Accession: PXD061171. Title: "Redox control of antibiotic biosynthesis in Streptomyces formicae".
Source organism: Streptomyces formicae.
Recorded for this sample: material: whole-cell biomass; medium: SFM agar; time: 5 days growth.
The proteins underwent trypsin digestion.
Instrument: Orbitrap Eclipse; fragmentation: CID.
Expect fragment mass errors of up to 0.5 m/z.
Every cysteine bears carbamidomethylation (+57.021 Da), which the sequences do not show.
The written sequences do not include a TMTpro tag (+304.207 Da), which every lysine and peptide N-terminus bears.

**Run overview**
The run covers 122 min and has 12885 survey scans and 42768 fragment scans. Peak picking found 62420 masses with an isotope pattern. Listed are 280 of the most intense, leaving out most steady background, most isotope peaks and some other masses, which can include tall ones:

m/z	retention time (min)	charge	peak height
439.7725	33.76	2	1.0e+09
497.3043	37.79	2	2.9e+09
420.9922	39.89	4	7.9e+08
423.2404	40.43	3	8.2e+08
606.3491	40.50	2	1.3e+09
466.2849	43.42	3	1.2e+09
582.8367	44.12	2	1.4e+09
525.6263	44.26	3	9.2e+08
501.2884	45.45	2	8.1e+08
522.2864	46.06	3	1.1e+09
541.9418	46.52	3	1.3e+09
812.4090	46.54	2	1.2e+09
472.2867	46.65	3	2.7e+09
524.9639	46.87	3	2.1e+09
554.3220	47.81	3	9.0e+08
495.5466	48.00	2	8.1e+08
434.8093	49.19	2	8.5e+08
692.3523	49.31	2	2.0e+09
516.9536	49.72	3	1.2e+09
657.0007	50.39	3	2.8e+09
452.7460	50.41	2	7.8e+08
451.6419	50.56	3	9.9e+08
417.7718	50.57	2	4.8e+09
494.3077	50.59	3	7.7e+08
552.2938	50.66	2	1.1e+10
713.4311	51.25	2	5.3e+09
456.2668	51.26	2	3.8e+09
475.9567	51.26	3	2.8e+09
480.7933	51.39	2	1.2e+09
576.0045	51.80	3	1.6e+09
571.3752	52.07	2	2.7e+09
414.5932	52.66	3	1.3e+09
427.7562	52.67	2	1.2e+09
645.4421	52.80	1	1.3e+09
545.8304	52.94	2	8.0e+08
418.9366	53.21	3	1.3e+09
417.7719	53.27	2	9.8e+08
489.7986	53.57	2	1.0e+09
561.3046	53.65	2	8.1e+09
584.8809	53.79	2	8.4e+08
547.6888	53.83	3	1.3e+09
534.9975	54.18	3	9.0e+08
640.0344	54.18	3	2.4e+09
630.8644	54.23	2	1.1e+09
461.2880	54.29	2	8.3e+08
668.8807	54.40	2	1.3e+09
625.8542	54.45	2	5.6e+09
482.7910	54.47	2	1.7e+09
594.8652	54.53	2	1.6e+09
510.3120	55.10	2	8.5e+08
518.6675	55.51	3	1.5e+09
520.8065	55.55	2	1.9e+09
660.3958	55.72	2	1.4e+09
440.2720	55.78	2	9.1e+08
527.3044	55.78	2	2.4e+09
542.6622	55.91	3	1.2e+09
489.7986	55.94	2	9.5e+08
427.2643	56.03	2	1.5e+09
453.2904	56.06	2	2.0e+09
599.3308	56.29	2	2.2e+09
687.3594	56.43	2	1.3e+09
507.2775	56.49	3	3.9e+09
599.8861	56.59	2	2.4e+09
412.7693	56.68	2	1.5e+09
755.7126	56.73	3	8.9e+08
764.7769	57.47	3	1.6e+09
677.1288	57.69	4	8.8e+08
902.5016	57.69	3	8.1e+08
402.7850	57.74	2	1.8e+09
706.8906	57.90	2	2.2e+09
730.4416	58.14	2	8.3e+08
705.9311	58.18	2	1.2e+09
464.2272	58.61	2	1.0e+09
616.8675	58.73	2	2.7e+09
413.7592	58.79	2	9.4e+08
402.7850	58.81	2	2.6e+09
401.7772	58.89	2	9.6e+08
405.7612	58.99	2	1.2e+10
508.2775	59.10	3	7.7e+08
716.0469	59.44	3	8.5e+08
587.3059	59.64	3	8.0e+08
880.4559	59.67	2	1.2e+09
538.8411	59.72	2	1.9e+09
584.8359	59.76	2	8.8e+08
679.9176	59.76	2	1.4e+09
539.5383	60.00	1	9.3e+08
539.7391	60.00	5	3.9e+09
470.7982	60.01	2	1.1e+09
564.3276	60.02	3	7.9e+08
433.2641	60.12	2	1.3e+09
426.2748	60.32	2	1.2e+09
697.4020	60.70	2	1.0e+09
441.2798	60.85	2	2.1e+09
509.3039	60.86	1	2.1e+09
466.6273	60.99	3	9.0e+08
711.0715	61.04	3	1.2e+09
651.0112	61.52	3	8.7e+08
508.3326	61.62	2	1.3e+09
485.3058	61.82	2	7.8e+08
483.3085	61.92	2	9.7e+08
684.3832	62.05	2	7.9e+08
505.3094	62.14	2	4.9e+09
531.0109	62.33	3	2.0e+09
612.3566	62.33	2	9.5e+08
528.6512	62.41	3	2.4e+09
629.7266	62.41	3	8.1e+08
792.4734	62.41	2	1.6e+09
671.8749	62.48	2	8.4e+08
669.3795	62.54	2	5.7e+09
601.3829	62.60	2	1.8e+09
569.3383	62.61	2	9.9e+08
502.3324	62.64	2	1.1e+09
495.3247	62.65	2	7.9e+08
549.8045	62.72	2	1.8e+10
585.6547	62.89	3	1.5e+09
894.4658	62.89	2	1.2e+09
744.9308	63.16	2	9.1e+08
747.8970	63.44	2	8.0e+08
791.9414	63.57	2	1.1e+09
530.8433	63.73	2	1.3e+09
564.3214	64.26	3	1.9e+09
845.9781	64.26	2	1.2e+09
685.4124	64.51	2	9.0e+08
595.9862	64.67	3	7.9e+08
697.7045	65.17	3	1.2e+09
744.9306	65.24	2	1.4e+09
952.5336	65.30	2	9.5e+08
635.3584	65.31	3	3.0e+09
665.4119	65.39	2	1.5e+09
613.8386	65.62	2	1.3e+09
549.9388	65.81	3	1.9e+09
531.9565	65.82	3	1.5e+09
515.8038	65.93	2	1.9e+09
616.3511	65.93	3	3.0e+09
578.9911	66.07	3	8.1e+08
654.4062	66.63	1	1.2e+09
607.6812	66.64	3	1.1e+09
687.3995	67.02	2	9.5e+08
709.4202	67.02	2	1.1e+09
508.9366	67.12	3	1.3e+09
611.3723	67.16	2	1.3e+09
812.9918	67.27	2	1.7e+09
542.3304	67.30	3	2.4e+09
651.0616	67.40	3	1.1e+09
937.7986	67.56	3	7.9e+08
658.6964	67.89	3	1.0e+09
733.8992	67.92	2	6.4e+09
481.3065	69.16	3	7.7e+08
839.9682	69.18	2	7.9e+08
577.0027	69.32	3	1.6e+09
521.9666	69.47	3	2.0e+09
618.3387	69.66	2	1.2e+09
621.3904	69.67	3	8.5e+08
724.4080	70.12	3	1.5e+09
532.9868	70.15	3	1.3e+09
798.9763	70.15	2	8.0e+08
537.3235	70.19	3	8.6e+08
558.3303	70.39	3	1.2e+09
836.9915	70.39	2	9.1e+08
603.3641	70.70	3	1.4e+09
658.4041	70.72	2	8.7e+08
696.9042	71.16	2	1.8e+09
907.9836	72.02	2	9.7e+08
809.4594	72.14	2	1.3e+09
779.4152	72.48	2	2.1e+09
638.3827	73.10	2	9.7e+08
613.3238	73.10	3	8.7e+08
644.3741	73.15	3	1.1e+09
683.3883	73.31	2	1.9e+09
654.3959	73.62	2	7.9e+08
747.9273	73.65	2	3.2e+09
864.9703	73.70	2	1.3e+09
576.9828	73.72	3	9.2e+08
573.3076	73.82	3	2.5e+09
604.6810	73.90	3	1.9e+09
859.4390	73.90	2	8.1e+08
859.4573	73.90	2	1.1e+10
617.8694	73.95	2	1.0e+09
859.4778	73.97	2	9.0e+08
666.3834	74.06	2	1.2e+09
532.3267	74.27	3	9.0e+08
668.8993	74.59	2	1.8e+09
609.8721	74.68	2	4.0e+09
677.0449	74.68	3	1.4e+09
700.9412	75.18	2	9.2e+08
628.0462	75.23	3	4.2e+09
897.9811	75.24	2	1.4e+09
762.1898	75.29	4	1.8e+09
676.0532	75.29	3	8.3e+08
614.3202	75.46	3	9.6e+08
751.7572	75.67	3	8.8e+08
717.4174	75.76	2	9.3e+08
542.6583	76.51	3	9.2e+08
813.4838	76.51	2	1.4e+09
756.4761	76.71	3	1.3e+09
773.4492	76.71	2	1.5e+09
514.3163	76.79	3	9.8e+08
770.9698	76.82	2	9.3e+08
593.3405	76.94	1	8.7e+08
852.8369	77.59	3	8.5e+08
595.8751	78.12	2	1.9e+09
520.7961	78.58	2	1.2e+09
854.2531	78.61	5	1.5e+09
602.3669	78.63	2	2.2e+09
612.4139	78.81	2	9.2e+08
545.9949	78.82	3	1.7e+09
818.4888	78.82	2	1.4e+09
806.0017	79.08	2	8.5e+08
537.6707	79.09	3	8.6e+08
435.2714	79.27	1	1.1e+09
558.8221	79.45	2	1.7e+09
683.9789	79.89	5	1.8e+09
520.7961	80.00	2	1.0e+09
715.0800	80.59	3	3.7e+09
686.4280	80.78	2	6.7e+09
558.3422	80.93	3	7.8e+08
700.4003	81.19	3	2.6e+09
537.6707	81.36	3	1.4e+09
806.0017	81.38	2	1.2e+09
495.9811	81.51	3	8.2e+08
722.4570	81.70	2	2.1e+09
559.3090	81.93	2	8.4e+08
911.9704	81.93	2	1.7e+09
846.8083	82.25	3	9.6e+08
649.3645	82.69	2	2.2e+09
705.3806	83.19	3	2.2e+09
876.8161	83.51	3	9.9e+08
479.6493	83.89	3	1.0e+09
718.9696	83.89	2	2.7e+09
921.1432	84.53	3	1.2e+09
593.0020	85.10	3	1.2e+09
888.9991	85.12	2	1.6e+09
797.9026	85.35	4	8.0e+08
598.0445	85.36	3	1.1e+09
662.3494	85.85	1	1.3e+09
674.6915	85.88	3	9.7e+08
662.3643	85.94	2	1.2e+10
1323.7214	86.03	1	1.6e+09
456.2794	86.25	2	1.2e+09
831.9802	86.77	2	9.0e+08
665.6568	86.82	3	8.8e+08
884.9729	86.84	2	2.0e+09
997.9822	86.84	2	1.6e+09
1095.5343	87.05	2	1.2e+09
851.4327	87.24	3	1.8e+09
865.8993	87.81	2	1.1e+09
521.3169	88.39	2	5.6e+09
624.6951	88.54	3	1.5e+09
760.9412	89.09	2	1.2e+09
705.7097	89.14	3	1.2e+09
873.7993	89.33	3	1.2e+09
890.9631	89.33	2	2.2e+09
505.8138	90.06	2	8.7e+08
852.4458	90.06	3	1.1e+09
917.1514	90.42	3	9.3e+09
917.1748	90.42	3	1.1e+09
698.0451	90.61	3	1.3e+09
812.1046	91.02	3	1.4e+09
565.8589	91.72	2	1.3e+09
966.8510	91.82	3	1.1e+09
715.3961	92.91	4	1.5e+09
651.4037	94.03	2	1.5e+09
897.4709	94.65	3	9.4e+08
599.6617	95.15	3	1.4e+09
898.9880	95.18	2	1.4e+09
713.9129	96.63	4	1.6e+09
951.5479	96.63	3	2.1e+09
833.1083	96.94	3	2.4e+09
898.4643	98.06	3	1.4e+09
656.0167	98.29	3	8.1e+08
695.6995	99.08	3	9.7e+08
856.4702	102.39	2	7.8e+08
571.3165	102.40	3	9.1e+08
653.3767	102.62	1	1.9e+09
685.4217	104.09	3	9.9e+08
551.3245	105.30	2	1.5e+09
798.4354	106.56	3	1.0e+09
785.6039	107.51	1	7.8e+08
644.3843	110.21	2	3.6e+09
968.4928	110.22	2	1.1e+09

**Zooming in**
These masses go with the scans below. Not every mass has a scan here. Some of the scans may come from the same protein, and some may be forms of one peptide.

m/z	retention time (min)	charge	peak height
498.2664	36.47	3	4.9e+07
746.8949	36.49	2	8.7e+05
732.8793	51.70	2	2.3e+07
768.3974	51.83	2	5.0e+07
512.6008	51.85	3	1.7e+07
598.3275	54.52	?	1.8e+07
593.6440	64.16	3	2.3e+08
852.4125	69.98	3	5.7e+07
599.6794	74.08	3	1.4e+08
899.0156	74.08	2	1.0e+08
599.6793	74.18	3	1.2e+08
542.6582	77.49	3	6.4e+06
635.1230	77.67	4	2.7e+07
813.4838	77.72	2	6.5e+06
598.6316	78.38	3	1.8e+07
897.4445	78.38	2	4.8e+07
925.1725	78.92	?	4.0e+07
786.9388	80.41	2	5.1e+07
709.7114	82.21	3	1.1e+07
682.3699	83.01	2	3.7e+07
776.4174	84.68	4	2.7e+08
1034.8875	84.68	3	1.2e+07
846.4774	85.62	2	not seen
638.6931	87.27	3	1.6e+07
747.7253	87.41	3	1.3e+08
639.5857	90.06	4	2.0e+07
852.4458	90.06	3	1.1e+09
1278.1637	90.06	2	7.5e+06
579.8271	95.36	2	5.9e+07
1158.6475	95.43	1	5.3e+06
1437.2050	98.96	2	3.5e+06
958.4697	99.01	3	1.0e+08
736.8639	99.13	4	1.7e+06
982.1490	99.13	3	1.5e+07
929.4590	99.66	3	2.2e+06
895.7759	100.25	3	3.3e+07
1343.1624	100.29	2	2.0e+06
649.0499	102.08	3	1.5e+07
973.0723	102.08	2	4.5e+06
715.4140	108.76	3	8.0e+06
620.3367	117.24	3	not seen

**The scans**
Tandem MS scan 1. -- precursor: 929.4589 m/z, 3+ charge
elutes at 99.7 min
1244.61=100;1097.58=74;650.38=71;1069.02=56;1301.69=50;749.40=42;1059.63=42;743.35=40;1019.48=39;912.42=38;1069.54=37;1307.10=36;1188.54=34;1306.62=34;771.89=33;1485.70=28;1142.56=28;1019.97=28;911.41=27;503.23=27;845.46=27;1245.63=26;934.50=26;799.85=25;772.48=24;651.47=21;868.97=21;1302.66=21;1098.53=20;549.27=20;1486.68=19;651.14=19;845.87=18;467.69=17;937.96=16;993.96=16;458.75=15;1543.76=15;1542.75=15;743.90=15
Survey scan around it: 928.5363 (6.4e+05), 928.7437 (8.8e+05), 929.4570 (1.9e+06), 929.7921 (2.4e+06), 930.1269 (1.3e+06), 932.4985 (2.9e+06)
ID: TGIADTAYFGPEAEFYVFDNVR
Confidence: 0.90
Annotation:
1244.61 b9
1097.58 b8
650.38 y5
1069.02 b17^2+
1301.69 b10
749.40 y6
1059.63 y8
743.35 y12^2+
1019.48 b16^2+
912.42 y7
1307.10 b21^2+
1188.54 y9
771.89 y13^2+
1485.70 y12
1142.56 b18^2+
503.23 y4
1245.63 b9 isotope
934.50 b7
799.85 b13^2+
1302.66 b10 isotope
1098.53 b8 isotope
549.27 b8^2+
1486.68 y12 isotope
845.87 y14^2+
937.96 b15^2+
1543.76 y13 isotope
1542.75 y13

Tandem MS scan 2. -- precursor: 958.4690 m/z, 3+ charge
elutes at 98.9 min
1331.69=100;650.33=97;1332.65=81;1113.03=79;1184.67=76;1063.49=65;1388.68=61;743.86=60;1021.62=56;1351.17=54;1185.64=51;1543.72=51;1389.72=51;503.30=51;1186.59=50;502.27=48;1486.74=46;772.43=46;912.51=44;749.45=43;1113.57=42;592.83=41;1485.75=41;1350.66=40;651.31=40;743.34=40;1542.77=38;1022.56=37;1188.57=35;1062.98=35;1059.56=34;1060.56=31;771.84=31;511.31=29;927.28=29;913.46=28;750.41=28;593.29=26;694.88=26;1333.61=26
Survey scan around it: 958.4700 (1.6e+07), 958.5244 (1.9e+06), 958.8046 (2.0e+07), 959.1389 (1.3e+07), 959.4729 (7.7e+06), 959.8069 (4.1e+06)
Against scan 1, this peptide measures about 87.03 Da heavier. Shared peaks include that scan's y4, y5, y6, y7, y8, y9, y13 and y13^2+. Shifted by that mass, divided by the ion's charge: that scan's b7 to 1021.62 (b8 here), b8 to 1184.67 (b9 here), b9 to 1331.69 (b10 here), b16^2+ to 1063.49 (b17^2+ here), b17^2+ to 1113.03 (b18^2+ here).
ID: STGIADTAYFGPEAEFYVFDNVR
Confidence: 0.99
Annotation:
1331.69 b10
650.33 y5
1332.65 b10 isotope
1113.03 b18^2+
1184.67 b9
1063.49 b17^2+
1388.68 y11
1021.62 b8
1185.64 b9 isotope
1389.72 y11 isotope
503.30 y4
912.51 y7
749.45 y6
1485.75 y12 or b12
651.31 y5 isotope
743.34 y12^2+ or b12^2+
1542.77 y13
1022.56 b8 isotope
1188.57 y9
1059.56 y8
771.84 y13^2+
511.31 b8^2+
927.28 y15^2+
913.46 y7 isotope
593.29 b9^2+
694.88 y11^2+ or b11^2+

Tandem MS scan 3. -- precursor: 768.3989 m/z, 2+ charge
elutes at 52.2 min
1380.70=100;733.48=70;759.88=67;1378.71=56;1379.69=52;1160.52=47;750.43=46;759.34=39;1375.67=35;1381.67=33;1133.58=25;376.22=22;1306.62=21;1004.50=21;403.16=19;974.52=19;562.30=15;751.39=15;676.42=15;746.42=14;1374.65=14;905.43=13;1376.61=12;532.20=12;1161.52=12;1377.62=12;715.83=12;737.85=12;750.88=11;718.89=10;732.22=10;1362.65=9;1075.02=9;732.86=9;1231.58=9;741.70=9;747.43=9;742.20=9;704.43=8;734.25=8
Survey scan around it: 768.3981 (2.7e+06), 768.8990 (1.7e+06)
ID: AWNTGAVENNR
Confidence: 0.99
Annotation:
1160.52 y10
1133.58 b8
376.22 b1
1004.50 b7
403.16 y3
974.52 y9
562.30 b2
676.42 b3
905.43 b6
532.20 y4
1161.52 y10 isotope

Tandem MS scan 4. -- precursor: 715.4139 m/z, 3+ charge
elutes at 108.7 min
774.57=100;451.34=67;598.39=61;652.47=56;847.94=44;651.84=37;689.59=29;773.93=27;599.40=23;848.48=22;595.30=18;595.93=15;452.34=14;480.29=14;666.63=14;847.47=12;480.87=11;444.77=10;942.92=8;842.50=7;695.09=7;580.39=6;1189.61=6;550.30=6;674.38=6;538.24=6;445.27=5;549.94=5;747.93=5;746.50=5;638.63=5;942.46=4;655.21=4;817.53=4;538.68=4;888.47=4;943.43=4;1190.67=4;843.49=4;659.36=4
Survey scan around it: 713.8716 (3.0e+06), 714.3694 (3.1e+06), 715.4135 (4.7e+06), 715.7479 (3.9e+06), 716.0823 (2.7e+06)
ID: NTLLAAADDLMLFK
Confidence: 0.99
Annotation:
451.34 y1
598.39 y2
847.94 b13^2+
651.84 b10^2+
773.93 b12^2+
599.40 y2 isotope
595.30 b9^2+
452.34 y1 isotope
480.29 b7^2+
444.77 b6^2+
842.50 y4
580.39 y2-H2O
1189.61 b9
746.50 b4
817.53 b5
888.47 b6
1190.67 b9 isotope
843.49 y4 isotope

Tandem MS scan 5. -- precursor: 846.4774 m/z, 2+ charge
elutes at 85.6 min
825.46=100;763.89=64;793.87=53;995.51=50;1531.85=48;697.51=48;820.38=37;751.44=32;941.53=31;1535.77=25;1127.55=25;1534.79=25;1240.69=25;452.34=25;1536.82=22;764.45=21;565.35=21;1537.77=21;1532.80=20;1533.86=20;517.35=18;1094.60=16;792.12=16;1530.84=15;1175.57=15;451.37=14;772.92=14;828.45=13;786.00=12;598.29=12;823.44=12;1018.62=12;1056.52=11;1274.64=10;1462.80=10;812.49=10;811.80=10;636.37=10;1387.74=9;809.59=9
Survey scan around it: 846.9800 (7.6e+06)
ID: FIADEDVKF
Confidence: 0.99
Annotation:
763.89 b8^2+
995.51 b6
697.51 y3
751.44 b4
941.53 y5
1127.55 y7
1240.69 y8
452.34 b1
565.35 b2
1094.60 b7
598.29 y2
1056.52 y6
812.49 y4
636.37 b3

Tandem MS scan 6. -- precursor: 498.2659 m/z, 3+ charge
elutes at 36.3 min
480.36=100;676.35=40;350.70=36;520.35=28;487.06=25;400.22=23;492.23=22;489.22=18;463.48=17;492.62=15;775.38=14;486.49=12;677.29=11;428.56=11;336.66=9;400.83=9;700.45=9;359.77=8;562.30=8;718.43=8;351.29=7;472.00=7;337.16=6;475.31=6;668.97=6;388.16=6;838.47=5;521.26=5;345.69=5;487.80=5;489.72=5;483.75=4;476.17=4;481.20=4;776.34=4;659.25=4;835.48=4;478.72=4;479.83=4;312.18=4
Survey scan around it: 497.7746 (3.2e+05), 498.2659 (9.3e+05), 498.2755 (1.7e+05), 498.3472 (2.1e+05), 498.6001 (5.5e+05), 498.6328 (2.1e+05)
ID: TNPTVNSYHR
Confidence: 0.99
Annotation:
676.35 y5
520.35 b2
400.22 b5-H2O^2+
492.62 precursor-H2O^3+
775.38 y6
677.29 y5 isotope
700.45 b4-H2O
562.30 y4
718.43 b4
475.31 y3
388.16 y6^2+
521.26 b2 isotope
776.34 y6 isotope
312.18 y2

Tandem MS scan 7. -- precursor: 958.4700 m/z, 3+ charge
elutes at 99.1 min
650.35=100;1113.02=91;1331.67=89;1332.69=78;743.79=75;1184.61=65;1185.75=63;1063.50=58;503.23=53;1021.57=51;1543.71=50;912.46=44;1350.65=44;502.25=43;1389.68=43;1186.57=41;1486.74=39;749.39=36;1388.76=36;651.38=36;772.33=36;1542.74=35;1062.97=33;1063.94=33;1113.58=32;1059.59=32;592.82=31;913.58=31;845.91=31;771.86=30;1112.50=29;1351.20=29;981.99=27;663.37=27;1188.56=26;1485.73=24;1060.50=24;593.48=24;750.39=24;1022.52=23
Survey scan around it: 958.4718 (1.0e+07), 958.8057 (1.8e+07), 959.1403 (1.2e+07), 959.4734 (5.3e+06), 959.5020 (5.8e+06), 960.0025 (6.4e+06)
Same precursor as scan 2 and at about the same time. Shared peaks include scan 2's y4, y5, y6, y7, y8, y9, y13 and y13^2+.
ID: STGIADTAYFGPEAEFYVFDNVR
Confidence: 0.99
Annotation:
650.35 y5
1113.02 b18^2+
1331.67 b10
1332.69 b10 isotope
743.79 y12^2+ or b12^2+
1184.61 b9
1063.50 b17^2+
503.23 y4
1021.57 b8
912.46 y7
749.39 y6
1388.76 b11 or y11
651.38 y5 isotope
772.33 y13^2+
1542.74 y13
1059.59 y8
913.58 y7 isotope
663.37 b4
1188.56 y9
1485.73 y12 or b12
1060.50 y8 isotope
1022.52 b8 isotope

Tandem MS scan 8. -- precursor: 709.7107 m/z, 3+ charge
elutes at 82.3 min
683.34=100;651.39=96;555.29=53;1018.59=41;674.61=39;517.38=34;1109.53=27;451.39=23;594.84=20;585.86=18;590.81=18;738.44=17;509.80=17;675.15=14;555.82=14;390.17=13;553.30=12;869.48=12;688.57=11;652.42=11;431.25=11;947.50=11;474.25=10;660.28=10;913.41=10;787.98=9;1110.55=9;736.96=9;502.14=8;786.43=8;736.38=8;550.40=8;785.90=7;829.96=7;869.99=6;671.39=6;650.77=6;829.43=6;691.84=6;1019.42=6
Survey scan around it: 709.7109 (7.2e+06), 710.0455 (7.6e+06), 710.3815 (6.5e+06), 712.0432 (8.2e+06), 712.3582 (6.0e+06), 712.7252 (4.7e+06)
ID: LVPGFEAPVNM[+15.9949]VYSQR
Confidence: 0.99
Annotation:
555.29 y9^2+
1018.59 b7
517.38 b2
1109.53 y9
590.81 y10^2+
738.44 b11^2+
509.80 b7^2+
390.17 y3
553.30 y4
869.48 b13^2+
947.50 b6
474.25 b6^2+
913.41 y7
787.98 b12^2+
1110.55 y9 isotope
671.39 b4
1019.42 b7 isotope

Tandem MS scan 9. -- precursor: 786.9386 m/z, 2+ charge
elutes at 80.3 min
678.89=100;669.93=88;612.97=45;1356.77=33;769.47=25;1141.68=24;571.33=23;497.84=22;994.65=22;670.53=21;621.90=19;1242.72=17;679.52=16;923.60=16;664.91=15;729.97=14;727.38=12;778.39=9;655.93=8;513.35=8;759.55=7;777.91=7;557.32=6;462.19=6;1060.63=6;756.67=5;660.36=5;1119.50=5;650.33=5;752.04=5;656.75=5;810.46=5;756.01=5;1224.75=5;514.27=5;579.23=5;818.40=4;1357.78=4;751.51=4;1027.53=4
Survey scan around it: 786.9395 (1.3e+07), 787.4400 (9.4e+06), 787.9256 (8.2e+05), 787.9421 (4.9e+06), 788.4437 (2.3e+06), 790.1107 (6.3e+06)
ID: HAPSLLAFTNPT
Confidence: 0.99
Annotation:
678.89 b10^2+
669.93 b10-H2O^2+
612.97 b9-H2O^2+
1356.77 b10
1141.68 b8
571.33 b8^2+
497.84 b7^2+
994.65 b7
621.90 b9^2+
1242.72 b9
923.60 b6
727.38 b11^2+
513.35 b2
777.91 precursor-H2O^2+
1060.63 y10
650.33 y6
810.46 b5
1224.75 b9-H2O
579.23 y5
1357.78 b10 isotope

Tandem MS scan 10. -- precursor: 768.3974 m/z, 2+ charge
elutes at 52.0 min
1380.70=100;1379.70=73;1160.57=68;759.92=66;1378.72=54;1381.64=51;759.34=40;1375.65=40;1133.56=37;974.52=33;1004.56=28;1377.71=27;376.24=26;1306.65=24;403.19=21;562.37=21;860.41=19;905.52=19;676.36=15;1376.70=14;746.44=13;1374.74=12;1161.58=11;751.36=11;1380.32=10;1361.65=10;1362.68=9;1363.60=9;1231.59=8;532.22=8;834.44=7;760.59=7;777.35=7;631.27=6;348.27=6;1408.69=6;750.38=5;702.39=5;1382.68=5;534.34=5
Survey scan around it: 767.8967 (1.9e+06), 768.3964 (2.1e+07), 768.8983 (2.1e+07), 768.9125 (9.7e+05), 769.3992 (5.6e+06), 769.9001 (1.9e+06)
Same precursor as scan 3 and at about the same time. The peaks in common include that scan's b3, b6, b7, b8, y3, y4, y9 and y10.
ID: AWNTGAVENNR
Confidence: 0.99
Annotation:
1160.57 y10
1133.56 b8
974.52 y9
1004.56 b7
376.24 b1
403.19 y3
562.37 b2
860.41 y8
905.52 b6
676.36 b3
1161.58 y10 isotope
1361.65 b10
1362.68 b10 isotope
532.22 y4
834.44 b5
777.35 b4
631.27 y5
348.27 a1
702.39 y6
534.34 a2

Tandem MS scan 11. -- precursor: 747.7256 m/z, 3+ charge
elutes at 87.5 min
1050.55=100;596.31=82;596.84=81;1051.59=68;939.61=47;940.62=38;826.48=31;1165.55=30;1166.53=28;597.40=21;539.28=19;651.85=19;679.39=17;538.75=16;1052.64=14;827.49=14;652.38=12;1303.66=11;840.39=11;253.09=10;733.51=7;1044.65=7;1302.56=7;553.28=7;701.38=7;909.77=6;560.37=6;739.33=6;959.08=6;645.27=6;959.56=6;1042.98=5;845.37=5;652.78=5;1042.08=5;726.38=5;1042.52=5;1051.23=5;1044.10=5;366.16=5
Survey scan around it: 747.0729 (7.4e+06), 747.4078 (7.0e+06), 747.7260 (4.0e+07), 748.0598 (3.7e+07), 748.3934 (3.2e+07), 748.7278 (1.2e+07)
ID: INFFIHDPITGEQYSR
Confidence: 0.99
Annotation:
1050.55 y9
596.31 b7^2+
939.61 b5
826.48 b4
1165.55 y10
1166.53 y10 isotope
539.28 b6^2+
651.85 y11^2+
679.39 b3
827.49 b4 isotope
840.39 y7
1302.56 y11
553.28 y4
701.38 b9^2+
739.33 y6

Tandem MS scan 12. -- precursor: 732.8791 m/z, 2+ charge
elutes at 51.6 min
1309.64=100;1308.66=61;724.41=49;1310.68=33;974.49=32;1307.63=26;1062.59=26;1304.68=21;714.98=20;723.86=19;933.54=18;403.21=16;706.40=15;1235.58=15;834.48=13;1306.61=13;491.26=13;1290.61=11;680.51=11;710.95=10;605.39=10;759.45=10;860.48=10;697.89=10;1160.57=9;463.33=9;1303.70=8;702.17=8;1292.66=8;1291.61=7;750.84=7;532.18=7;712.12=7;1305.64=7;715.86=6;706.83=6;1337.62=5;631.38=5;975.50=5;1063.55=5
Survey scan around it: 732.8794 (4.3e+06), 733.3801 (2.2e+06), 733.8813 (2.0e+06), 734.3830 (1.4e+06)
Relative to scan 10, the neutral mass is about 71.04 Da lighter. Shared peaks include scan 10's y3, y4, y5, y8 and y9. Moved by the same mass: scan 10's b2 to 491.26 (b1 here), b3 to 605.39 (b2 here), b4 to 706.40 (b3 here), b6 to 834.48 (b5 here), b7 to 933.54 (b6 here).
ID: WNTGAVENNR
Confidence: 0.99
Annotation:
974.49 y9
1062.59 b7
723.86 precursor-H2O^2+
933.54 b6
403.21 y3
706.40 b3
834.48 b5
491.26 b1
1290.61 b9
605.39 b2
759.45 y7
860.48 y8
463.33 a1
1291.61 b9 isotope
532.18 y4
631.38 y5
975.50 y9 isotope
1063.55 b7 isotope

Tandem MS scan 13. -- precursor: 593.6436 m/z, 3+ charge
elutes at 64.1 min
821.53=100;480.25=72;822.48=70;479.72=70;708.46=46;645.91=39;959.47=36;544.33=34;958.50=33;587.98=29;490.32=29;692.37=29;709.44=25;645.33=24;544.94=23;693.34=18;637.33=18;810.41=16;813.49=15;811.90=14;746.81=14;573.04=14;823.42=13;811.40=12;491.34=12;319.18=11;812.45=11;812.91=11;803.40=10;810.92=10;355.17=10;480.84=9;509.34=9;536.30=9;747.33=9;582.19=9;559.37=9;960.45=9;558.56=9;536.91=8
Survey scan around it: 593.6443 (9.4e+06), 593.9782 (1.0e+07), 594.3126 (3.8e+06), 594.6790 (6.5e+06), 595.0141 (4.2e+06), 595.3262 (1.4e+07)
ID: GFQAIHESDMALR
Confidence: 0.99
Annotation:
821.53 b5
479.72 y8^2+ or b6^2+
708.46 b4
544.33 b7^2+
958.50 y8
490.32 y4
692.37 y6
645.33 b9^2+
637.33 b3
509.34 b2
536.30 y9^2+

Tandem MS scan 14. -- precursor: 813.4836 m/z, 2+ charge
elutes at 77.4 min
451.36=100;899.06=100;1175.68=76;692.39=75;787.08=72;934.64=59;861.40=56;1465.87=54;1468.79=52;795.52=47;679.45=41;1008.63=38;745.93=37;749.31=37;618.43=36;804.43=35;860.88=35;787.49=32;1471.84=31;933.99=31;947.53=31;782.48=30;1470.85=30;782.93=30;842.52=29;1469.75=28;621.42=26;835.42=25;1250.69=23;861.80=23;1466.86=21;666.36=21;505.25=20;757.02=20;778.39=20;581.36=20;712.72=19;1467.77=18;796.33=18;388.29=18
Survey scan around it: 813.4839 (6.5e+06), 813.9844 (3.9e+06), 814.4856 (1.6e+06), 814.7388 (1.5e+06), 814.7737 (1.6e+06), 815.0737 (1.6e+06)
ID: AEISLELDK
Confidence: 0.99
Annotation:
451.36 y1
1175.68 b8
679.45 y3
1008.63 y6
618.43 b3
804.43 precursor-H2O^2+
947.53 b6
1250.69 y8
505.25 b2

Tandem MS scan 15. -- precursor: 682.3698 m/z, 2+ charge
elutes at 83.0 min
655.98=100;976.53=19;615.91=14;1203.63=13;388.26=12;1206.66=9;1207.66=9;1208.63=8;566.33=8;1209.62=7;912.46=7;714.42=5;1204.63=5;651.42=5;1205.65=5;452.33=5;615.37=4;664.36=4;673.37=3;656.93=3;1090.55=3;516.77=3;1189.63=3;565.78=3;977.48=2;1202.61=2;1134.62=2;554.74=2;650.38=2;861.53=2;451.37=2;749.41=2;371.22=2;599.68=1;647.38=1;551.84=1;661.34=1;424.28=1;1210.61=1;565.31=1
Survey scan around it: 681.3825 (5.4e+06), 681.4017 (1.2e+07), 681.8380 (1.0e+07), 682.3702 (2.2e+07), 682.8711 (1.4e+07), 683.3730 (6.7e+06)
ID: FYVFDNVR
Confidence: 0.99
Annotation:
976.53 b5
388.26 y3
912.46 y7
714.42 b3
452.33 b1
615.37 b2
673.37 precursor-H2O^2+
1090.55 b6
1189.63 b7
977.48 b5 isotope
861.53 b4
424.28 a1

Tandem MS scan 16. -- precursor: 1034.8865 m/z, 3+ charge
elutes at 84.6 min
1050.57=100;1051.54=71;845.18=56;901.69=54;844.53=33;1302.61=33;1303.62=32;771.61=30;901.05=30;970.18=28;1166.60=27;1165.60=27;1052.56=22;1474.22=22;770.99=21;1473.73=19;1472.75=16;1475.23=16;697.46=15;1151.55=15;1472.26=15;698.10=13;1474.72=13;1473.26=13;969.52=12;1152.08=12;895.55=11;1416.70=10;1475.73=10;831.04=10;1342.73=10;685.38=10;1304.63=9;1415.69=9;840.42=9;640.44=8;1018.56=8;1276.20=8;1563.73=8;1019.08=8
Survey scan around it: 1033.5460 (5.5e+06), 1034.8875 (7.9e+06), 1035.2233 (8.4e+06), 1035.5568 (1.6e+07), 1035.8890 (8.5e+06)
Relative to scan 11, this peptide measures about 861.48 Da heavier. Recurring here: that scan's y7, y9, y10 and y11.
ID: DKTVNINFFIHDPITGEQYSR
Confidence: 0.99
Annotation:
1050.57 y9
1051.54 y9 isotope
844.53 b9^2+
1302.61 y11
1303.62 y11 isotope
901.05 b10^2+
1166.60 b5
1165.60 y10
770.99 b8^2+
697.46 b7^2+
685.38 b12^3+
1415.69 y12
840.42 y7
1018.56 b12-NH3^2+ or b12-H2O^2+

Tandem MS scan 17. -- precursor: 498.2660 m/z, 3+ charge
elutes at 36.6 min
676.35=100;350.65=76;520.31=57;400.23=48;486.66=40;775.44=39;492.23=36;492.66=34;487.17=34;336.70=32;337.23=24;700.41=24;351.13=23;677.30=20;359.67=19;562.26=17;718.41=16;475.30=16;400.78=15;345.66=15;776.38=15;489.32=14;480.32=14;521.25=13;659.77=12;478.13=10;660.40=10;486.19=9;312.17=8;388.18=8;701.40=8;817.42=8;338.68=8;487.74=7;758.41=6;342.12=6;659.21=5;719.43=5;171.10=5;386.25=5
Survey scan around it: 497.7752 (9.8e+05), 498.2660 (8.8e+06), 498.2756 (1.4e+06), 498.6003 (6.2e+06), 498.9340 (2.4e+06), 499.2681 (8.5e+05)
The same precursor as scan 6 and at about the same time. Recurring here: that scan's b2, b4, y2, y3, y4, y5, y6 and y6^2+.
ID: TNPTVNSYHR
Confidence: 0.99
Annotation:
676.35 y5
520.31 b2
400.23 b5-H2O^2+
775.44 y6
492.66 precursor-H2O^3+
487.17 y8^2+
700.41 b4-H2O
677.30 y5 isotope
562.26 y4
718.41 b4
475.30 y3
776.38 y6 isotope
521.25 b2 isotope
659.77 b9^2+
312.17 y2
388.18 y6^2+
817.42 b5
338.68 y5^2+
758.41 y6-NH3
659.21 y5-NH3
719.43 b4 isotope

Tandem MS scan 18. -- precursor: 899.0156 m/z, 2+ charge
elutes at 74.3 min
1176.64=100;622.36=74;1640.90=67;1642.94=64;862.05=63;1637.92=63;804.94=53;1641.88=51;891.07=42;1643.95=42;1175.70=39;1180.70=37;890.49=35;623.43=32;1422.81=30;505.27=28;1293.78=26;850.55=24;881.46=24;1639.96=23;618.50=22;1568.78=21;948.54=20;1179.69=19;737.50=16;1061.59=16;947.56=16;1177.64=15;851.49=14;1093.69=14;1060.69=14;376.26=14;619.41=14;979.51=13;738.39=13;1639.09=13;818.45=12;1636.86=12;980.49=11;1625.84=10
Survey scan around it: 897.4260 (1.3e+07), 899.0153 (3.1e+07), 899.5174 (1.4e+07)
Compared with scan 14, the neutral mass is about 171.06 Da heavier. Recurring here: scan 14's b2, b3, b6 and b8. Moved by the same mass: that scan's y1 to 622.36 (y3 here), y3 to 850.55 (y5 here), y6 to 1179.69 (y8 here).
ID: AEISLELDKNG
Confidence: 0.99
Annotation:
622.36 y3
1175.70 b8
890.49 precursor-H2O^2+
623.43 y3 isotope
505.27 b2
850.55 y5
618.50 b3
1179.69 y8
737.50 y4
947.56 b6
851.49 y5 isotope
1060.69 b7
376.26 b1
979.51 y6
818.45 b5
980.49 y6 isotope

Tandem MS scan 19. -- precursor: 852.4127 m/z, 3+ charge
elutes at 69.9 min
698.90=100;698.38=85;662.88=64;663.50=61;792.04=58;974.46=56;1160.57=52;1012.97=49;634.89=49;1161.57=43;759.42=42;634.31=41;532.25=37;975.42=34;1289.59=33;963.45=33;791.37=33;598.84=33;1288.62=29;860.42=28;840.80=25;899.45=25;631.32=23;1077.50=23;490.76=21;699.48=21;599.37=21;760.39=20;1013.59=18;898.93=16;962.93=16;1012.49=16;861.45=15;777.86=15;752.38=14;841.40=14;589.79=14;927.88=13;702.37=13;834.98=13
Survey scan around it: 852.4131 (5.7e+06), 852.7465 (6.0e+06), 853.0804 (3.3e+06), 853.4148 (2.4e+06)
Compared with scan 3, the neutral mass is about 1019.43 Da heavier. Recurring here: that scan's y4, y9 and y10.
ID: FYHIDSEAGAWNTGAVENNR
Confidence: 0.99
Annotation:
698.38 b10^2+
662.88 b9^2+
974.46 y9
1160.57 y10
1012.97 b16^2+
1161.57 y10 isotope
759.42 y7
634.31 b8^2+
532.25 y4
975.42 y9 isotope
963.45 b15^2+
791.37 b11^2+
598.84 b7^2+
1288.62 y12
860.42 y8
631.32 y5
1077.50 b17^2+
490.76 b5^2+
760.39 y7 isotope
898.93 b13^2+
861.45 y8 isotope
752.38 b3
927.88 b14^2+
702.37 y6

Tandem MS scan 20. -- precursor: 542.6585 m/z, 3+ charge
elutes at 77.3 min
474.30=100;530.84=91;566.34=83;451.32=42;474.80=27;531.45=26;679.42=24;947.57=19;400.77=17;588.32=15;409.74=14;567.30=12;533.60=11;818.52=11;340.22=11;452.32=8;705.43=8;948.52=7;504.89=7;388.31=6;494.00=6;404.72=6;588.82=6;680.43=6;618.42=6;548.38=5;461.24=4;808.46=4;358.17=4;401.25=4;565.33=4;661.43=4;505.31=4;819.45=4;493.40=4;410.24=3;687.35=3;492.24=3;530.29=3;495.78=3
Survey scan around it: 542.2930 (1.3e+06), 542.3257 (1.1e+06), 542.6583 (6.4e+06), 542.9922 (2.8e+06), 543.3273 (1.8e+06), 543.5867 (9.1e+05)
The same neutral mass as scan 14, in a different charge state and at about the same time. Shared peaks include scan 14's b2, b3, b6, y1 and y3.
ID: AEISLELDK
Confidence: 0.99
Annotation:
474.30 b6^2+
530.84 b7^2+
566.34 y2
451.32 y1
679.42 y3
947.57 b6
400.77 b5-H2O^2+
588.32 b8^2+
409.74 b5^2+
567.30 y2 isotope
818.52 b5
340.22 y3^2+
705.43 b4
948.52 b6 isotope
504.89 y6^2+
404.72 y4^2+
680.43 y3 isotope
618.42 b3
548.38 y2-H2O
461.24 y5^2+
808.46 y4
661.43 y3-H2O
505.31 b2
819.45 b5 isotope

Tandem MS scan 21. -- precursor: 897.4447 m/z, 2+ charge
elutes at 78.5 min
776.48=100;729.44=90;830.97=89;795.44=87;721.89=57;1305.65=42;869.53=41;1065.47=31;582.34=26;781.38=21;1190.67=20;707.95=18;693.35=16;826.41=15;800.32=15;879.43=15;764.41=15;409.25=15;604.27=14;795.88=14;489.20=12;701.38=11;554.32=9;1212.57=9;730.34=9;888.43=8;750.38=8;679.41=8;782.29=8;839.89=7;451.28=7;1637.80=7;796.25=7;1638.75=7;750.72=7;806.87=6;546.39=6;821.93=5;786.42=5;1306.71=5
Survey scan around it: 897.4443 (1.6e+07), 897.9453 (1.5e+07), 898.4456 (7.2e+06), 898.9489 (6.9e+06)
ID: GGYFPAPPVDHFAD
Confidence: 0.99
Annotation:
729.44 b4
830.97 b13^2+
795.44 b12^2+
721.89 b11^2+
1305.65 b10
869.53 a6
1065.47 y10
582.34 b3
1190.67 b9
707.95 y13-H2O^2+
826.41 b5
800.32 y7
879.43 b6-H2O or y8-H2O
604.27 y5
489.20 y4
701.38 a4
554.32 a3
1212.57 y11
730.34 b4 isotope
888.43 precursor-H2O^2+
679.41 y12-H2O^2+
821.93 b13-H2O^2+
786.42 b12-H2O^2+
1306.71 b10 isotope

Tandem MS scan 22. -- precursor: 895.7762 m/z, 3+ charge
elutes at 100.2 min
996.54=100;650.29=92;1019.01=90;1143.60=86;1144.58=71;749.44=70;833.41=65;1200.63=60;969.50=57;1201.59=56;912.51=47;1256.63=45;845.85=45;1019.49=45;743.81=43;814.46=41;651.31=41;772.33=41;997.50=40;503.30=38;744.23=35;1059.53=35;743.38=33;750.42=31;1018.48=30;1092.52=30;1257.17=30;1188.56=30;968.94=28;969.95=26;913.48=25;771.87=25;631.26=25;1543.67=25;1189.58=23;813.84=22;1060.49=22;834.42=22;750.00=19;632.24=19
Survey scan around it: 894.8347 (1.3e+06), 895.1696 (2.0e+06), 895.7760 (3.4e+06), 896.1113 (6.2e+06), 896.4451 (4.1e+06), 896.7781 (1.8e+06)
Against scan 1, this peptide measures about 101.05 Da lighter. Recurring here: that scan's y5, y6, y7, y8, y9, y12^2+, y13^2+ and y14^2+. Shifted by that mass, divided by the ion's charge: that scan's b7 to 833.41 (b6 here), b8 to 996.54 (b7 here), b9 to 1143.60 (b8 here), b10 to 1200.63 (b9 here), b16^2+ to 968.94 (b15^2+ here).
ID: GIADTAYFGPEAEFYVFDNVR
Confidence: 0.99
Annotation:
996.54 b7
650.29 y5
1143.60 b8
1144.58 b8 isotope
749.44 y6
833.41 b6
1200.63 b9
1201.59 b9 isotope
912.51 y7
845.85 y14^2+
743.81 y12^2+
651.31 y5 isotope
772.33 y13^2+
997.50 b7 isotope
503.30 y4
1059.53 y8
1018.48 b16^2+
1092.52 b17^2+
1188.56 y9
968.94 b15^2+
913.48 y7 isotope
1189.58 y9 isotope
813.84 b13^2+
1060.49 y8 isotope
834.42 b6 isotope

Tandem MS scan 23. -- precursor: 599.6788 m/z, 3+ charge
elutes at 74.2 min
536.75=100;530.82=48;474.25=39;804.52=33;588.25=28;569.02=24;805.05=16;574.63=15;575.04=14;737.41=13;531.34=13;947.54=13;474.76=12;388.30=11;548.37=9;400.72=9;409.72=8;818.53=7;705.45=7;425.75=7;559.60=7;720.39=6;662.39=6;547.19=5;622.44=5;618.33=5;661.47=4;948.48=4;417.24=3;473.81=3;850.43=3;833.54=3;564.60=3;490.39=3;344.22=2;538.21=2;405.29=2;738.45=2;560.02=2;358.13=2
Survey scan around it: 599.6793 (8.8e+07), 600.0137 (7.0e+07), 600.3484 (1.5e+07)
Same neutral mass as scan 18, at another charge and at about the same time. The peaks in common include that scan's b3, b5, b6, y3, y4 and y5.
ID: AEISLELDKNG
Confidence: 0.99
Annotation:
530.82 b7^2+
474.25 b6^2+
804.52 b9^2+
588.25 b8^2+
737.41 y4
947.54 b6
400.72 b5-H2O^2+
409.72 b5^2+
818.53 b5
705.45 b4
425.75 y5^2+
720.39 y4-NH3
622.44 y3
618.33 b3
948.48 b6 isotope
850.43 y5
833.54 y5-NH3
490.39 y6^2+
738.45 y4 isotope

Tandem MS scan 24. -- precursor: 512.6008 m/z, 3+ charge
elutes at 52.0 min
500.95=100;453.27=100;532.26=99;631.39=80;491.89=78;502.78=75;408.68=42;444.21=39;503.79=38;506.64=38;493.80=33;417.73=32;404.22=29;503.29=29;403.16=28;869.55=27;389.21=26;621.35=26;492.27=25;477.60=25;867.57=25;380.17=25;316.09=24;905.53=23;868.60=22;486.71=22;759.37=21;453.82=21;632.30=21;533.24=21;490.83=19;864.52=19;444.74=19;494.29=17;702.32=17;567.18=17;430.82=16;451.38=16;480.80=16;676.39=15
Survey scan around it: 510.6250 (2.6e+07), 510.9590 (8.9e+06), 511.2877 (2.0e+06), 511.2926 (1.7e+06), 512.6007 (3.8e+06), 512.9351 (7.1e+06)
The same neutral mass as scan 10, at another charge and at about the same time. Shared peaks include scan 10's b3, b6, y3, y4, y5 and y6.
ID: AWNTGAVENNR
Confidence: 0.99
Annotation:
453.27 b6^2+
532.26 y4
631.39 y5
502.78 b7^2+
408.68 b5-H2O^2+
444.21 b6-H2O^2+
506.64 precursor-H2O^3+
493.80 b7-H2O^2+
417.73 b5^2+
403.16 y3
380.17 y7^2+
316.09 y5^2+
905.53 b6
759.37 y7
632.30 y5 isotope
533.24 y4 isotope
702.32 y6
567.18 b8^2+
430.82 y8^2+
676.39 b3

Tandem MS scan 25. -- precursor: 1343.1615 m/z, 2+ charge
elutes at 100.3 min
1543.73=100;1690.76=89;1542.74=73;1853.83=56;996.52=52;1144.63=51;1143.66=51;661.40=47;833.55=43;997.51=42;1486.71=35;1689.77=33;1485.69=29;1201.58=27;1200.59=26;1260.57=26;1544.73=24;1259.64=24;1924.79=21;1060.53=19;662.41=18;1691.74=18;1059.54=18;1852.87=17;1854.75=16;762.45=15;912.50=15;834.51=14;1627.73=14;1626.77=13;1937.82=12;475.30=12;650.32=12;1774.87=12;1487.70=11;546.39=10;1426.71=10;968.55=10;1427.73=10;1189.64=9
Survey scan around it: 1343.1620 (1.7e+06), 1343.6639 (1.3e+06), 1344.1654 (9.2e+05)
Same neutral mass as scan 22, in a different charge state and at about the same time. The peaks in common include that scan's b6, b7, b8, b9, y5, y7 and y8.
ID: GIADTAYFGPEAEFYVFDNVR
Confidence: 0.99
Annotation:
1542.74 y13
996.52 b7
1143.66 b8
661.40 b4
833.55 b6
997.51 b7 isotope
1689.77 y14
1485.69 y12
1200.59 b9
1259.64 y10
662.41 b4 isotope
1059.54 y8
1852.87 y15
762.45 b5
912.50 y7
834.51 b6 isotope
1627.73 b13 isotope
1626.77 b13
475.30 b2
650.32 y5
546.39 b3
1426.71 b11
968.55 a7
1427.73 b11 isotope

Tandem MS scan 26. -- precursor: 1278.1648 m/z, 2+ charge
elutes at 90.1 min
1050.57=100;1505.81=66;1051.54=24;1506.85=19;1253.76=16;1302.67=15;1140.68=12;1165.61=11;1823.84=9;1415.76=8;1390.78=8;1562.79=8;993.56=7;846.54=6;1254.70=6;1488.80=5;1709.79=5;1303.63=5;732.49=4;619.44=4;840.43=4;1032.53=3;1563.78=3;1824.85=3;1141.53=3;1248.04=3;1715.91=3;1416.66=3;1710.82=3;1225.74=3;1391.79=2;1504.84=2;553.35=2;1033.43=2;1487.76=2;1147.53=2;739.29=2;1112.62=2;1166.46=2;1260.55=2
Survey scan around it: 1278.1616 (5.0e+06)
Relative to scan 11, the neutral mass is about 314.16 Da heavier. The peaks in common include that scan's y4, y6, y7, y9, y10 and y11. Moved by the same mass: scan 11's b3 to 993.56 (b6 here), b4 to 1140.68 (b7 here), b5 to 1253.76 (b8 here).
ID: TVNINFFIHDPITGEQYSR
Confidence: 0.99
Annotation:
1050.57 y9
1505.81 b10
1051.54 y9 isotope
1506.85 b10 isotope
1253.76 b8
1302.67 y11
1140.68 b7
1165.61 y10
1823.84 y15
1415.76 y12
1390.78 b9
1562.79 y13
993.56 b6
846.54 b5
1254.70 b8 isotope
1488.80 b10-NH3
1709.79 y14
1303.63 y11 isotope
732.49 b4
619.44 b3
840.43 y7
1032.53 y9-H2O
1563.78 y13 isotope
1824.85 y15 isotope
1141.53 b7 isotope
1715.91 b12
1416.66 y12 isotope
1710.82 y14 isotope
1225.74 a8
1391.79 b9 isotope
553.35 y4
1033.43 y9-H2O isotope
1487.76 b10-H2O
1147.53 y10-H2O
739.29 y6
1112.62 a7
1166.46 y10 isotope

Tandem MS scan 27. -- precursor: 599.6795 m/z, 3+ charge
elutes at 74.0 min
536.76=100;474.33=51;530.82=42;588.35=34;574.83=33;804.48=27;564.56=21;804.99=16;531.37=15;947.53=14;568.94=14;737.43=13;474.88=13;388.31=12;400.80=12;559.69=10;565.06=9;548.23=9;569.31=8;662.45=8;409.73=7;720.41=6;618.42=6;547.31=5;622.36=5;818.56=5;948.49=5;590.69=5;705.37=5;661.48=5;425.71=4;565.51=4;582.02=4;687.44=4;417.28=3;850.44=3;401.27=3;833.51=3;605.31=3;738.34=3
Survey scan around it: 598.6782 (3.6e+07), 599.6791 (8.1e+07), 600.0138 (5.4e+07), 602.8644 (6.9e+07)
The same neutral mass as scan 18, in a different charge state and at about the same time. Recurring here: scan 18's b3, b5, b6, y3, y4 and y5.
ID: AEISLELDKNG
Confidence: 0.99
Annotation:
474.33 b6^2+
530.82 b7^2+
588.35 b8^2+
804.48 b9^2+
947.53 b6
737.43 y4
400.80 b5-H2O^2+
409.73 b5^2+
720.41 y4-NH3
618.42 b3
622.36 y3
818.56 b5
948.49 b6 isotope
705.37 b4
425.71 y5^2+
687.44 b4-H2O
850.44 y5
738.34 y4 isotope

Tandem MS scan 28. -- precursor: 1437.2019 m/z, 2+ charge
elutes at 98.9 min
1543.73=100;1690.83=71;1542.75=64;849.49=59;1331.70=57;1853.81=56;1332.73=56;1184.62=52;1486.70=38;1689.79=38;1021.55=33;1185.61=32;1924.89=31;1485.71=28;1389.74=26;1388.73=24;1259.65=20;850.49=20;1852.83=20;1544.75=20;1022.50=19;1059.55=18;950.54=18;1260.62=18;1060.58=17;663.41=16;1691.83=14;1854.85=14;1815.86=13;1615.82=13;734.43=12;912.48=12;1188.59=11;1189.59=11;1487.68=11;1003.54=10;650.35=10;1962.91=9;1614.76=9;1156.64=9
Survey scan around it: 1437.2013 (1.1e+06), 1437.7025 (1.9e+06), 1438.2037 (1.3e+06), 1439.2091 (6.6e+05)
The same neutral mass as scan 7, at another charge and at about the same time. The peaks in common include that scan's b8, b9, b10, y5, y7, y8, y9 and y13.
ID: STGIADTAYFGPEAEFYVFDNVR
Confidence: 0.99
Annotation:
1542.75 y13
849.49 b6
1331.70 b10
1332.73 b10 isotope
1184.62 b9
1689.79 y14
1021.55 b8
1185.61 b9 isotope
1485.71 y12
1388.73 b11 or y11
1259.65 y10
850.49 b6 isotope
1852.83 y15
1022.50 b8 isotope
1059.55 y8
950.54 b7
1260.62 y10 isotope
663.41 b4
734.43 b5
912.48 y7
1188.59 y9
1003.54 b8-H2O
650.35 y5
1614.76 b13
1156.64 a9

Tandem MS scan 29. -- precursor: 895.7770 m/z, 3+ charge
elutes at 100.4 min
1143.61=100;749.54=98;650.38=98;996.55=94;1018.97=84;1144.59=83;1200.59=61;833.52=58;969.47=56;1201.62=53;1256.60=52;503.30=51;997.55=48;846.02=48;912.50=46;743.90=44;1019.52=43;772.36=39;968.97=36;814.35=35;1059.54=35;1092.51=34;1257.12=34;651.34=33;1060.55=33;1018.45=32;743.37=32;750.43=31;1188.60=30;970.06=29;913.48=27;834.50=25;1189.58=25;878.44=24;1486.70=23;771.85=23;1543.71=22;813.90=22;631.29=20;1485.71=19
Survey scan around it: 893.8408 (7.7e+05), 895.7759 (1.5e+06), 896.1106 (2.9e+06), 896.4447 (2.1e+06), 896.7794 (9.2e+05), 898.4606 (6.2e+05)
The same neutral mass as scan 25, in a different charge state and at about the same time. Recurring here: scan 25's b6, b7, b8, b9, y5, y7, y8 and y12.
ID: GIADTAYFGPEAEFYVFDNVR
Confidence: 0.99
Annotation:
1143.61 b8
749.54 b12^2+ or y6
650.38 y5
996.55 b7
1018.97 b16^2+
1144.59 b8 isotope
1200.59 b9
833.52 b6
1201.62 b9 isotope
1256.60 b20^2+
503.30 y4
997.55 b7 isotope
912.50 y7
772.36 y13^2+
968.97 b15^2+
814.35 b13^2+
1059.54 y8
1092.51 b17^2+
651.34 y5 isotope
743.37 y12^2+
1188.60 y9
913.48 y7 isotope
834.50 b6 isotope
1189.58 y9 isotope
878.44 b14-H2O^2+
1485.71 y12

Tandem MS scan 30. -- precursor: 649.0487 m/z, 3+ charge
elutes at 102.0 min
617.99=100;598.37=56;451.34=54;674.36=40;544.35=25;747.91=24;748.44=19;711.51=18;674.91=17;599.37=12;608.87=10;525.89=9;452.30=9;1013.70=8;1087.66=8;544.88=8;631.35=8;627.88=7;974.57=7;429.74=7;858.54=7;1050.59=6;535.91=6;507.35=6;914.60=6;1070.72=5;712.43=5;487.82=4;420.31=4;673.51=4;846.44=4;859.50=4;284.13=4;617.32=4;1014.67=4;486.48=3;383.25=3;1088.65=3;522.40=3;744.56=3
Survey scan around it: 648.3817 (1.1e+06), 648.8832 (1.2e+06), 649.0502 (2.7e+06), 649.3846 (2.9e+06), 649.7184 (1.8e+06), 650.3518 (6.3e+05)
Compared with scan 4, this peptide measures about 199.10 Da lighter. Shared peaks include that scan's y1 and y2. Shifted by that mass, divided by the ion's charge: scan 4's b12^2+ to 674.36 (b10^2+ here), b13^2+ to 747.91 (b11^2+ here).
ID: LLAAADDLM[+15.9949]LFK
Confidence: 0.99
Annotation:
617.99 b9^2+
598.37 y2
451.34 y1
674.36 b10^2+
747.91 b11^2+
711.51 y3
599.37 y2 isotope
608.87 b9-H2O^2+
452.30 y1 isotope
1087.66 b8
627.88 y8-H2O^2+
974.57 b7
429.74 y4^2+
858.54 y4
712.43 y3 isotope
487.82 b7^2+
673.51 b4
486.48 y5^2+
1088.65 b8 isotope
744.56 b5

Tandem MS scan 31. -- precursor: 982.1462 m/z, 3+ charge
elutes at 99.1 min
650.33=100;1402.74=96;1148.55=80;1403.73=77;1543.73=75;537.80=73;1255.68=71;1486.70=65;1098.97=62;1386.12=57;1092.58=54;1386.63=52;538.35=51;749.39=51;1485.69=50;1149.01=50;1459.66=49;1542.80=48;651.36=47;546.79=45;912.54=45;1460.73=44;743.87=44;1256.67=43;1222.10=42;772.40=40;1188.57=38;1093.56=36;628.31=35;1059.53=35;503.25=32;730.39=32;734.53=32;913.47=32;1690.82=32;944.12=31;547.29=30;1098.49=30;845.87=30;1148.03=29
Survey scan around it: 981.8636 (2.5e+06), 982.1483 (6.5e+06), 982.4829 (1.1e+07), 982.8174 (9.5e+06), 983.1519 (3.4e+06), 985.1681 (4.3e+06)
Relative to scan 28, the neutral mass is about 71.03 Da heavier. Shared peaks include scan 28's y5, y7, y8, y9, y12 and y13. Moved by the same mass: scan 28's b4 to 734.53 (b5 here), b8 to 1092.58 (b9 here), b9 to 1255.68 (b10 here), b10 to 1402.74 (b11 here).
ID: ASTGIADTAYFGPEAEFYVFDNVR
Confidence: 0.90
Annotation:
650.33 y5
1402.74 b11
1148.55 b19^2+
1403.73 b11 isotope
1255.68 b10
1098.97 b18^2+
1386.12 b23^2+
1092.58 b9
749.39 y6
1485.69 y12
1459.66 b12
1542.80 y13
651.36 y5 isotope
912.54 y7
1460.73 b12 isotope
1256.67 b10 isotope
1188.57 y9
1093.56 b9 isotope
1059.53 y8
503.25 y4
730.39 b12^2+
734.53 b5
913.47 y7 isotope
845.87 y14^2+

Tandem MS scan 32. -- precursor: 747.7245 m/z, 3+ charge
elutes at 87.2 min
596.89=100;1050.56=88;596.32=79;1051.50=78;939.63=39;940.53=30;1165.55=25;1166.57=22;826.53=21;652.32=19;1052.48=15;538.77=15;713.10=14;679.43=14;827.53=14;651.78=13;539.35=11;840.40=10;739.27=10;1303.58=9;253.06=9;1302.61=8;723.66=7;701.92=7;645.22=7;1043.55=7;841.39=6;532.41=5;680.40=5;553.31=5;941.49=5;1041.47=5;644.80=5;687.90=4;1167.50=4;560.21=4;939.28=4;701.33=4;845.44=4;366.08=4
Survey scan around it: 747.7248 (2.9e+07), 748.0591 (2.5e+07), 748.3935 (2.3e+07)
Same precursor as scan 11 and at about the same time. Recurring here: that scan's b9^2+, y4, y6, y7, y9, y10, y11 and y11^2+.
ID: INFFIHDPITGEQYSR
Confidence: 0.99
Annotation:
1050.56 y9
596.32 b7^2+
939.63 b5
1165.55 y10
1166.57 y10 isotope
826.53 b4
538.77 b6^2+
679.43 b3
827.53 b4 isotope
651.78 y11^2+
840.40 y7
739.27 y6
1302.61 y11
645.22 b8^2+
841.39 y7 isotope
532.41 b2
680.40 b3 isotope
553.31 y4
701.33 b9^2+
845.44 b12^2+

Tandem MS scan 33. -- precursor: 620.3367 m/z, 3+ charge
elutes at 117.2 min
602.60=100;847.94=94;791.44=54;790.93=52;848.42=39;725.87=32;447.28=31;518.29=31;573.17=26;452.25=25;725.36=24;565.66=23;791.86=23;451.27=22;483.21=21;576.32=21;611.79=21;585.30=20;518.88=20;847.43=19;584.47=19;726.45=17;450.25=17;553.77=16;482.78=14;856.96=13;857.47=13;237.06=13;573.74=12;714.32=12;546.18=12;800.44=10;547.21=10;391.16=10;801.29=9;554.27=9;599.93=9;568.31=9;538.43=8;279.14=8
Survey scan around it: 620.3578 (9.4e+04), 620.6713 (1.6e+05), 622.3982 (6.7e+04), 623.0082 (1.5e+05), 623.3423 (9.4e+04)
ID: FNTLLAAADDLMLF
Confidence: 0.60
Annotation:
602.60 b9-H2O^2+
847.94 b13^2+
790.93 b12^2+
725.87 b11^2+
447.28 b5^2+
518.29 b7^2+
452.25 b1
553.77 b8^2+
279.14 y2

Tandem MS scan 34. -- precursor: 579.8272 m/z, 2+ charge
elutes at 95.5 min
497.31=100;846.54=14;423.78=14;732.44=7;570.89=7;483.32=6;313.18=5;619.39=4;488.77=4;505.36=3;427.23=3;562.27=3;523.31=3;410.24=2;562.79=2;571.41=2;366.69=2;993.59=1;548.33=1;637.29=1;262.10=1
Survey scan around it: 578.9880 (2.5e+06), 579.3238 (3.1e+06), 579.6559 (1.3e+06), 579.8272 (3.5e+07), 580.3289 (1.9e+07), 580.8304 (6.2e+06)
Against scan 26, this peptide measures about 1396.68 Da lighter. Recurring here: scan 26's b3, b4, b5 and b6. Shifted by that mass: that scan's y14 to 313.18 (y2 here), y15 to 427.23 (y3 here).
ID: TVNINFF
Confidence: 0.99
Annotation:
846.54 b5
732.44 b4
570.89 precursor-H2O^2+
313.18 y2
619.39 b3
505.36 b2
427.23 y3
523.31 y4-NH3
993.59 b6
637.29 y5-NH3

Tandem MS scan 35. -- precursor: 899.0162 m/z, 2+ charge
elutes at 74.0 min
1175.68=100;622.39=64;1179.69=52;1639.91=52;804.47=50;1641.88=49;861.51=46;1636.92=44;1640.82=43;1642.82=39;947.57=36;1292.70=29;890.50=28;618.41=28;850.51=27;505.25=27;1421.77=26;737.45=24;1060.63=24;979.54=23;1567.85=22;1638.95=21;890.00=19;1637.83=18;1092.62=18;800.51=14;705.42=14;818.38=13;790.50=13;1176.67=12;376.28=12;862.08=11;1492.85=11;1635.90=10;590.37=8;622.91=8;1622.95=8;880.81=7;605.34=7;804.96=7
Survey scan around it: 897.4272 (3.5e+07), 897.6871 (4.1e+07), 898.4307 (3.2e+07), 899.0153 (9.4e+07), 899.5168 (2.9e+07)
Same neutral mass as scan 27, in a different charge state and at about the same time. Recurring here: scan 27's b3, b4, b5, b6, b9^2+, y3, y4 and y5.
ID: AEISLELDKNG
Confidence: 0.99
Annotation:
1175.68 b8
622.39 y3
1179.69 y8
804.47 b9^2+
861.51 b10^2+
947.57 b6
1292.70 y9
618.41 b3
850.51 y5
505.25 b2
1421.77 y10
737.45 y4
1060.63 b7
979.54 y6
890.00 precursor-H2O^2+
1092.62 y7
800.51 b5-H2O
705.42 b4
818.38 b5
790.50 a5
1176.67 b8 isotope
376.28 b1
590.37 a3
605.34 y3-NH3

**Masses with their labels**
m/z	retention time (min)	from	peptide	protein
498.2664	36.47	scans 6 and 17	TNPTVNSYHR	Glutamine synthetase (A0A291Q6Z0)
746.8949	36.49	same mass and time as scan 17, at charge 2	TNPTVNSYHR	Glutamine synthetase (A0A291Q6Z0)
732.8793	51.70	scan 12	WNTGAVENNR	Glutamine synthetase (A0A291Q6Z0)
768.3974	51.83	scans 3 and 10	AWNTGAVENNR	Glutamine synthetase (A0A291Q6Z0)
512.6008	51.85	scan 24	AWNTGAVENNR	Glutamine synthetase (A0A291Q6Z0)
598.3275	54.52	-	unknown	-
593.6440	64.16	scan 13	GFQAIHESDMALR	Glutamine synthetase (A0A291Q6Z0)
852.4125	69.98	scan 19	FYHIDSEAGAWNTGAVENNR	Glutamine synthetase (A0A291Q6Z0)
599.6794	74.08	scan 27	AEISLELDKNG	Glutamine synthetase (A0A291Q6Z0)
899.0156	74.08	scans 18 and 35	AEISLELDKNG	Glutamine synthetase (A0A291Q6Z0)
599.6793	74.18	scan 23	AEISLELDKNG	Glutamine synthetase (A0A291Q6Z0)
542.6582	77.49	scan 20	AEISLELDK	Glutamine synthetase (A0A291Q6Z0)
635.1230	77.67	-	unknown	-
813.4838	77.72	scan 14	AEISLELDK	Glutamine synthetase (A0A291Q6Z0)
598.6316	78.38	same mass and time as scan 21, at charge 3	GGYFPAPPVDHFAD	Glutamine synthetase (A0A291Q6Z0)
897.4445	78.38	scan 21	GGYFPAPPVDHFAD	Glutamine synthetase (A0A291Q6Z0)
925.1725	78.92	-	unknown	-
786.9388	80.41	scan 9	HAPSLLAFTNPT	Glutamine synthetase (A0A291Q6Z0)
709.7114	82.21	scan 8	LVPGFEAPVNM[+15.9949]VYSQR	Glutamine synthetase (A0A291Q6Z0)
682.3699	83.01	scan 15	FYVFDNVR	Glutamine synthetase (A0A291Q6Z0)
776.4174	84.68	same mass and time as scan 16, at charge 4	DKTVNINFFIHDPITGEQYSR	Glutamine synthetase (A0A291Q6Z0)
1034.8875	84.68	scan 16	DKTVNINFFIHDPITGEQYSR	Glutamine synthetase (A0A291Q6Z0)
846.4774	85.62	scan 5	FIADEDVKF	Glutamine synthetase (A0A291Q6Z0)
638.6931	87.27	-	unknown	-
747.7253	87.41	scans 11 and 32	INFFIHDPITGEQYSR	Glutamine synthetase (A0A291Q6Z0)
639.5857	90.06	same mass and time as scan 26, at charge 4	TVNINFFIHDPITGEQYSR	Glutamine synthetase (A0A291Q6Z0)
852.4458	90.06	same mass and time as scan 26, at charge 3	TVNINFFIHDPITGEQYSR	Glutamine synthetase (A0A291Q6Z0)
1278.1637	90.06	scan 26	TVNINFFIHDPITGEQYSR	Glutamine synthetase (A0A291Q6Z0)
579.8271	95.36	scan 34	TVNINFF	Glutamine synthetase (A0A291Q6Z0)
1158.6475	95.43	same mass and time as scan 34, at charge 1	TVNINFF	Glutamine synthetase (A0A291Q6Z0)
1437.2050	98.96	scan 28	STGIADTAYFGPEAEFYVFDNVR	Glutamine synthetase (A0A291Q6Z0)
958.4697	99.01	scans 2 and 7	STGIADTAYFGPEAEFYVFDNVR	Glutamine synthetase (A0A291Q6Z0)
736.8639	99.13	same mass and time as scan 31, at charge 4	ASTGIADTAYFGPEAEFYVFDNVR	Glutamine synthetase (A0A291Q6Z0)
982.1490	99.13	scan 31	ASTGIADTAYFGPEAEFYVFDNVR	Glutamine synthetase (A0A291Q6Z0)
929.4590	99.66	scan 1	TGIADTAYFGPEAEFYVFDNVR	Glutamine synthetase (A0A291Q6Z0)
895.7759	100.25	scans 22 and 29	GIADTAYFGPEAEFYVFDNVR	Glutamine synthetase (A0A291Q6Z0)
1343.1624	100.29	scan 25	GIADTAYFGPEAEFYVFDNVR	Glutamine synthetase (A0A291Q6Z0)
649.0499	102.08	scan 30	LLAAADDLM[+15.9949]LFK	Glutamine synthetase (A0A291Q6Z0)
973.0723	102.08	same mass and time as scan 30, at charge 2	LLAAADDLM[+15.9949]LFK	Glutamine synthetase (A0A291Q6Z0)
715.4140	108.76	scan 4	NTLLAAADDLMLFK	Glutamine synthetase (A0A291Q6Z0)
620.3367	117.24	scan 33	FNTLLAAADDLMLF (uncertain)	Glutamine synthetase (A0A291Q6Z0), if the peptide is right

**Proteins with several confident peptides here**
- Scans 1, 2, 3, 4, 5, 6, 7, 8, 9, 10, 11, 12, 13, 14, 15, 16, 17, 18, 19, 20, 21, 22, 23, 24, 25, 26, 27, 28, 29, 30, 31, 32, 34 and 35: 22 peptides of Glutamine synthetase (KY5_2186, A0A291Q6Z0). These scans cover residues 12-20, 57-69, 83-103, 117-140, 149-168, 176-189, 192-202, 225-238 and 304-337 of its 470 residues. Scan 33 may belong here too.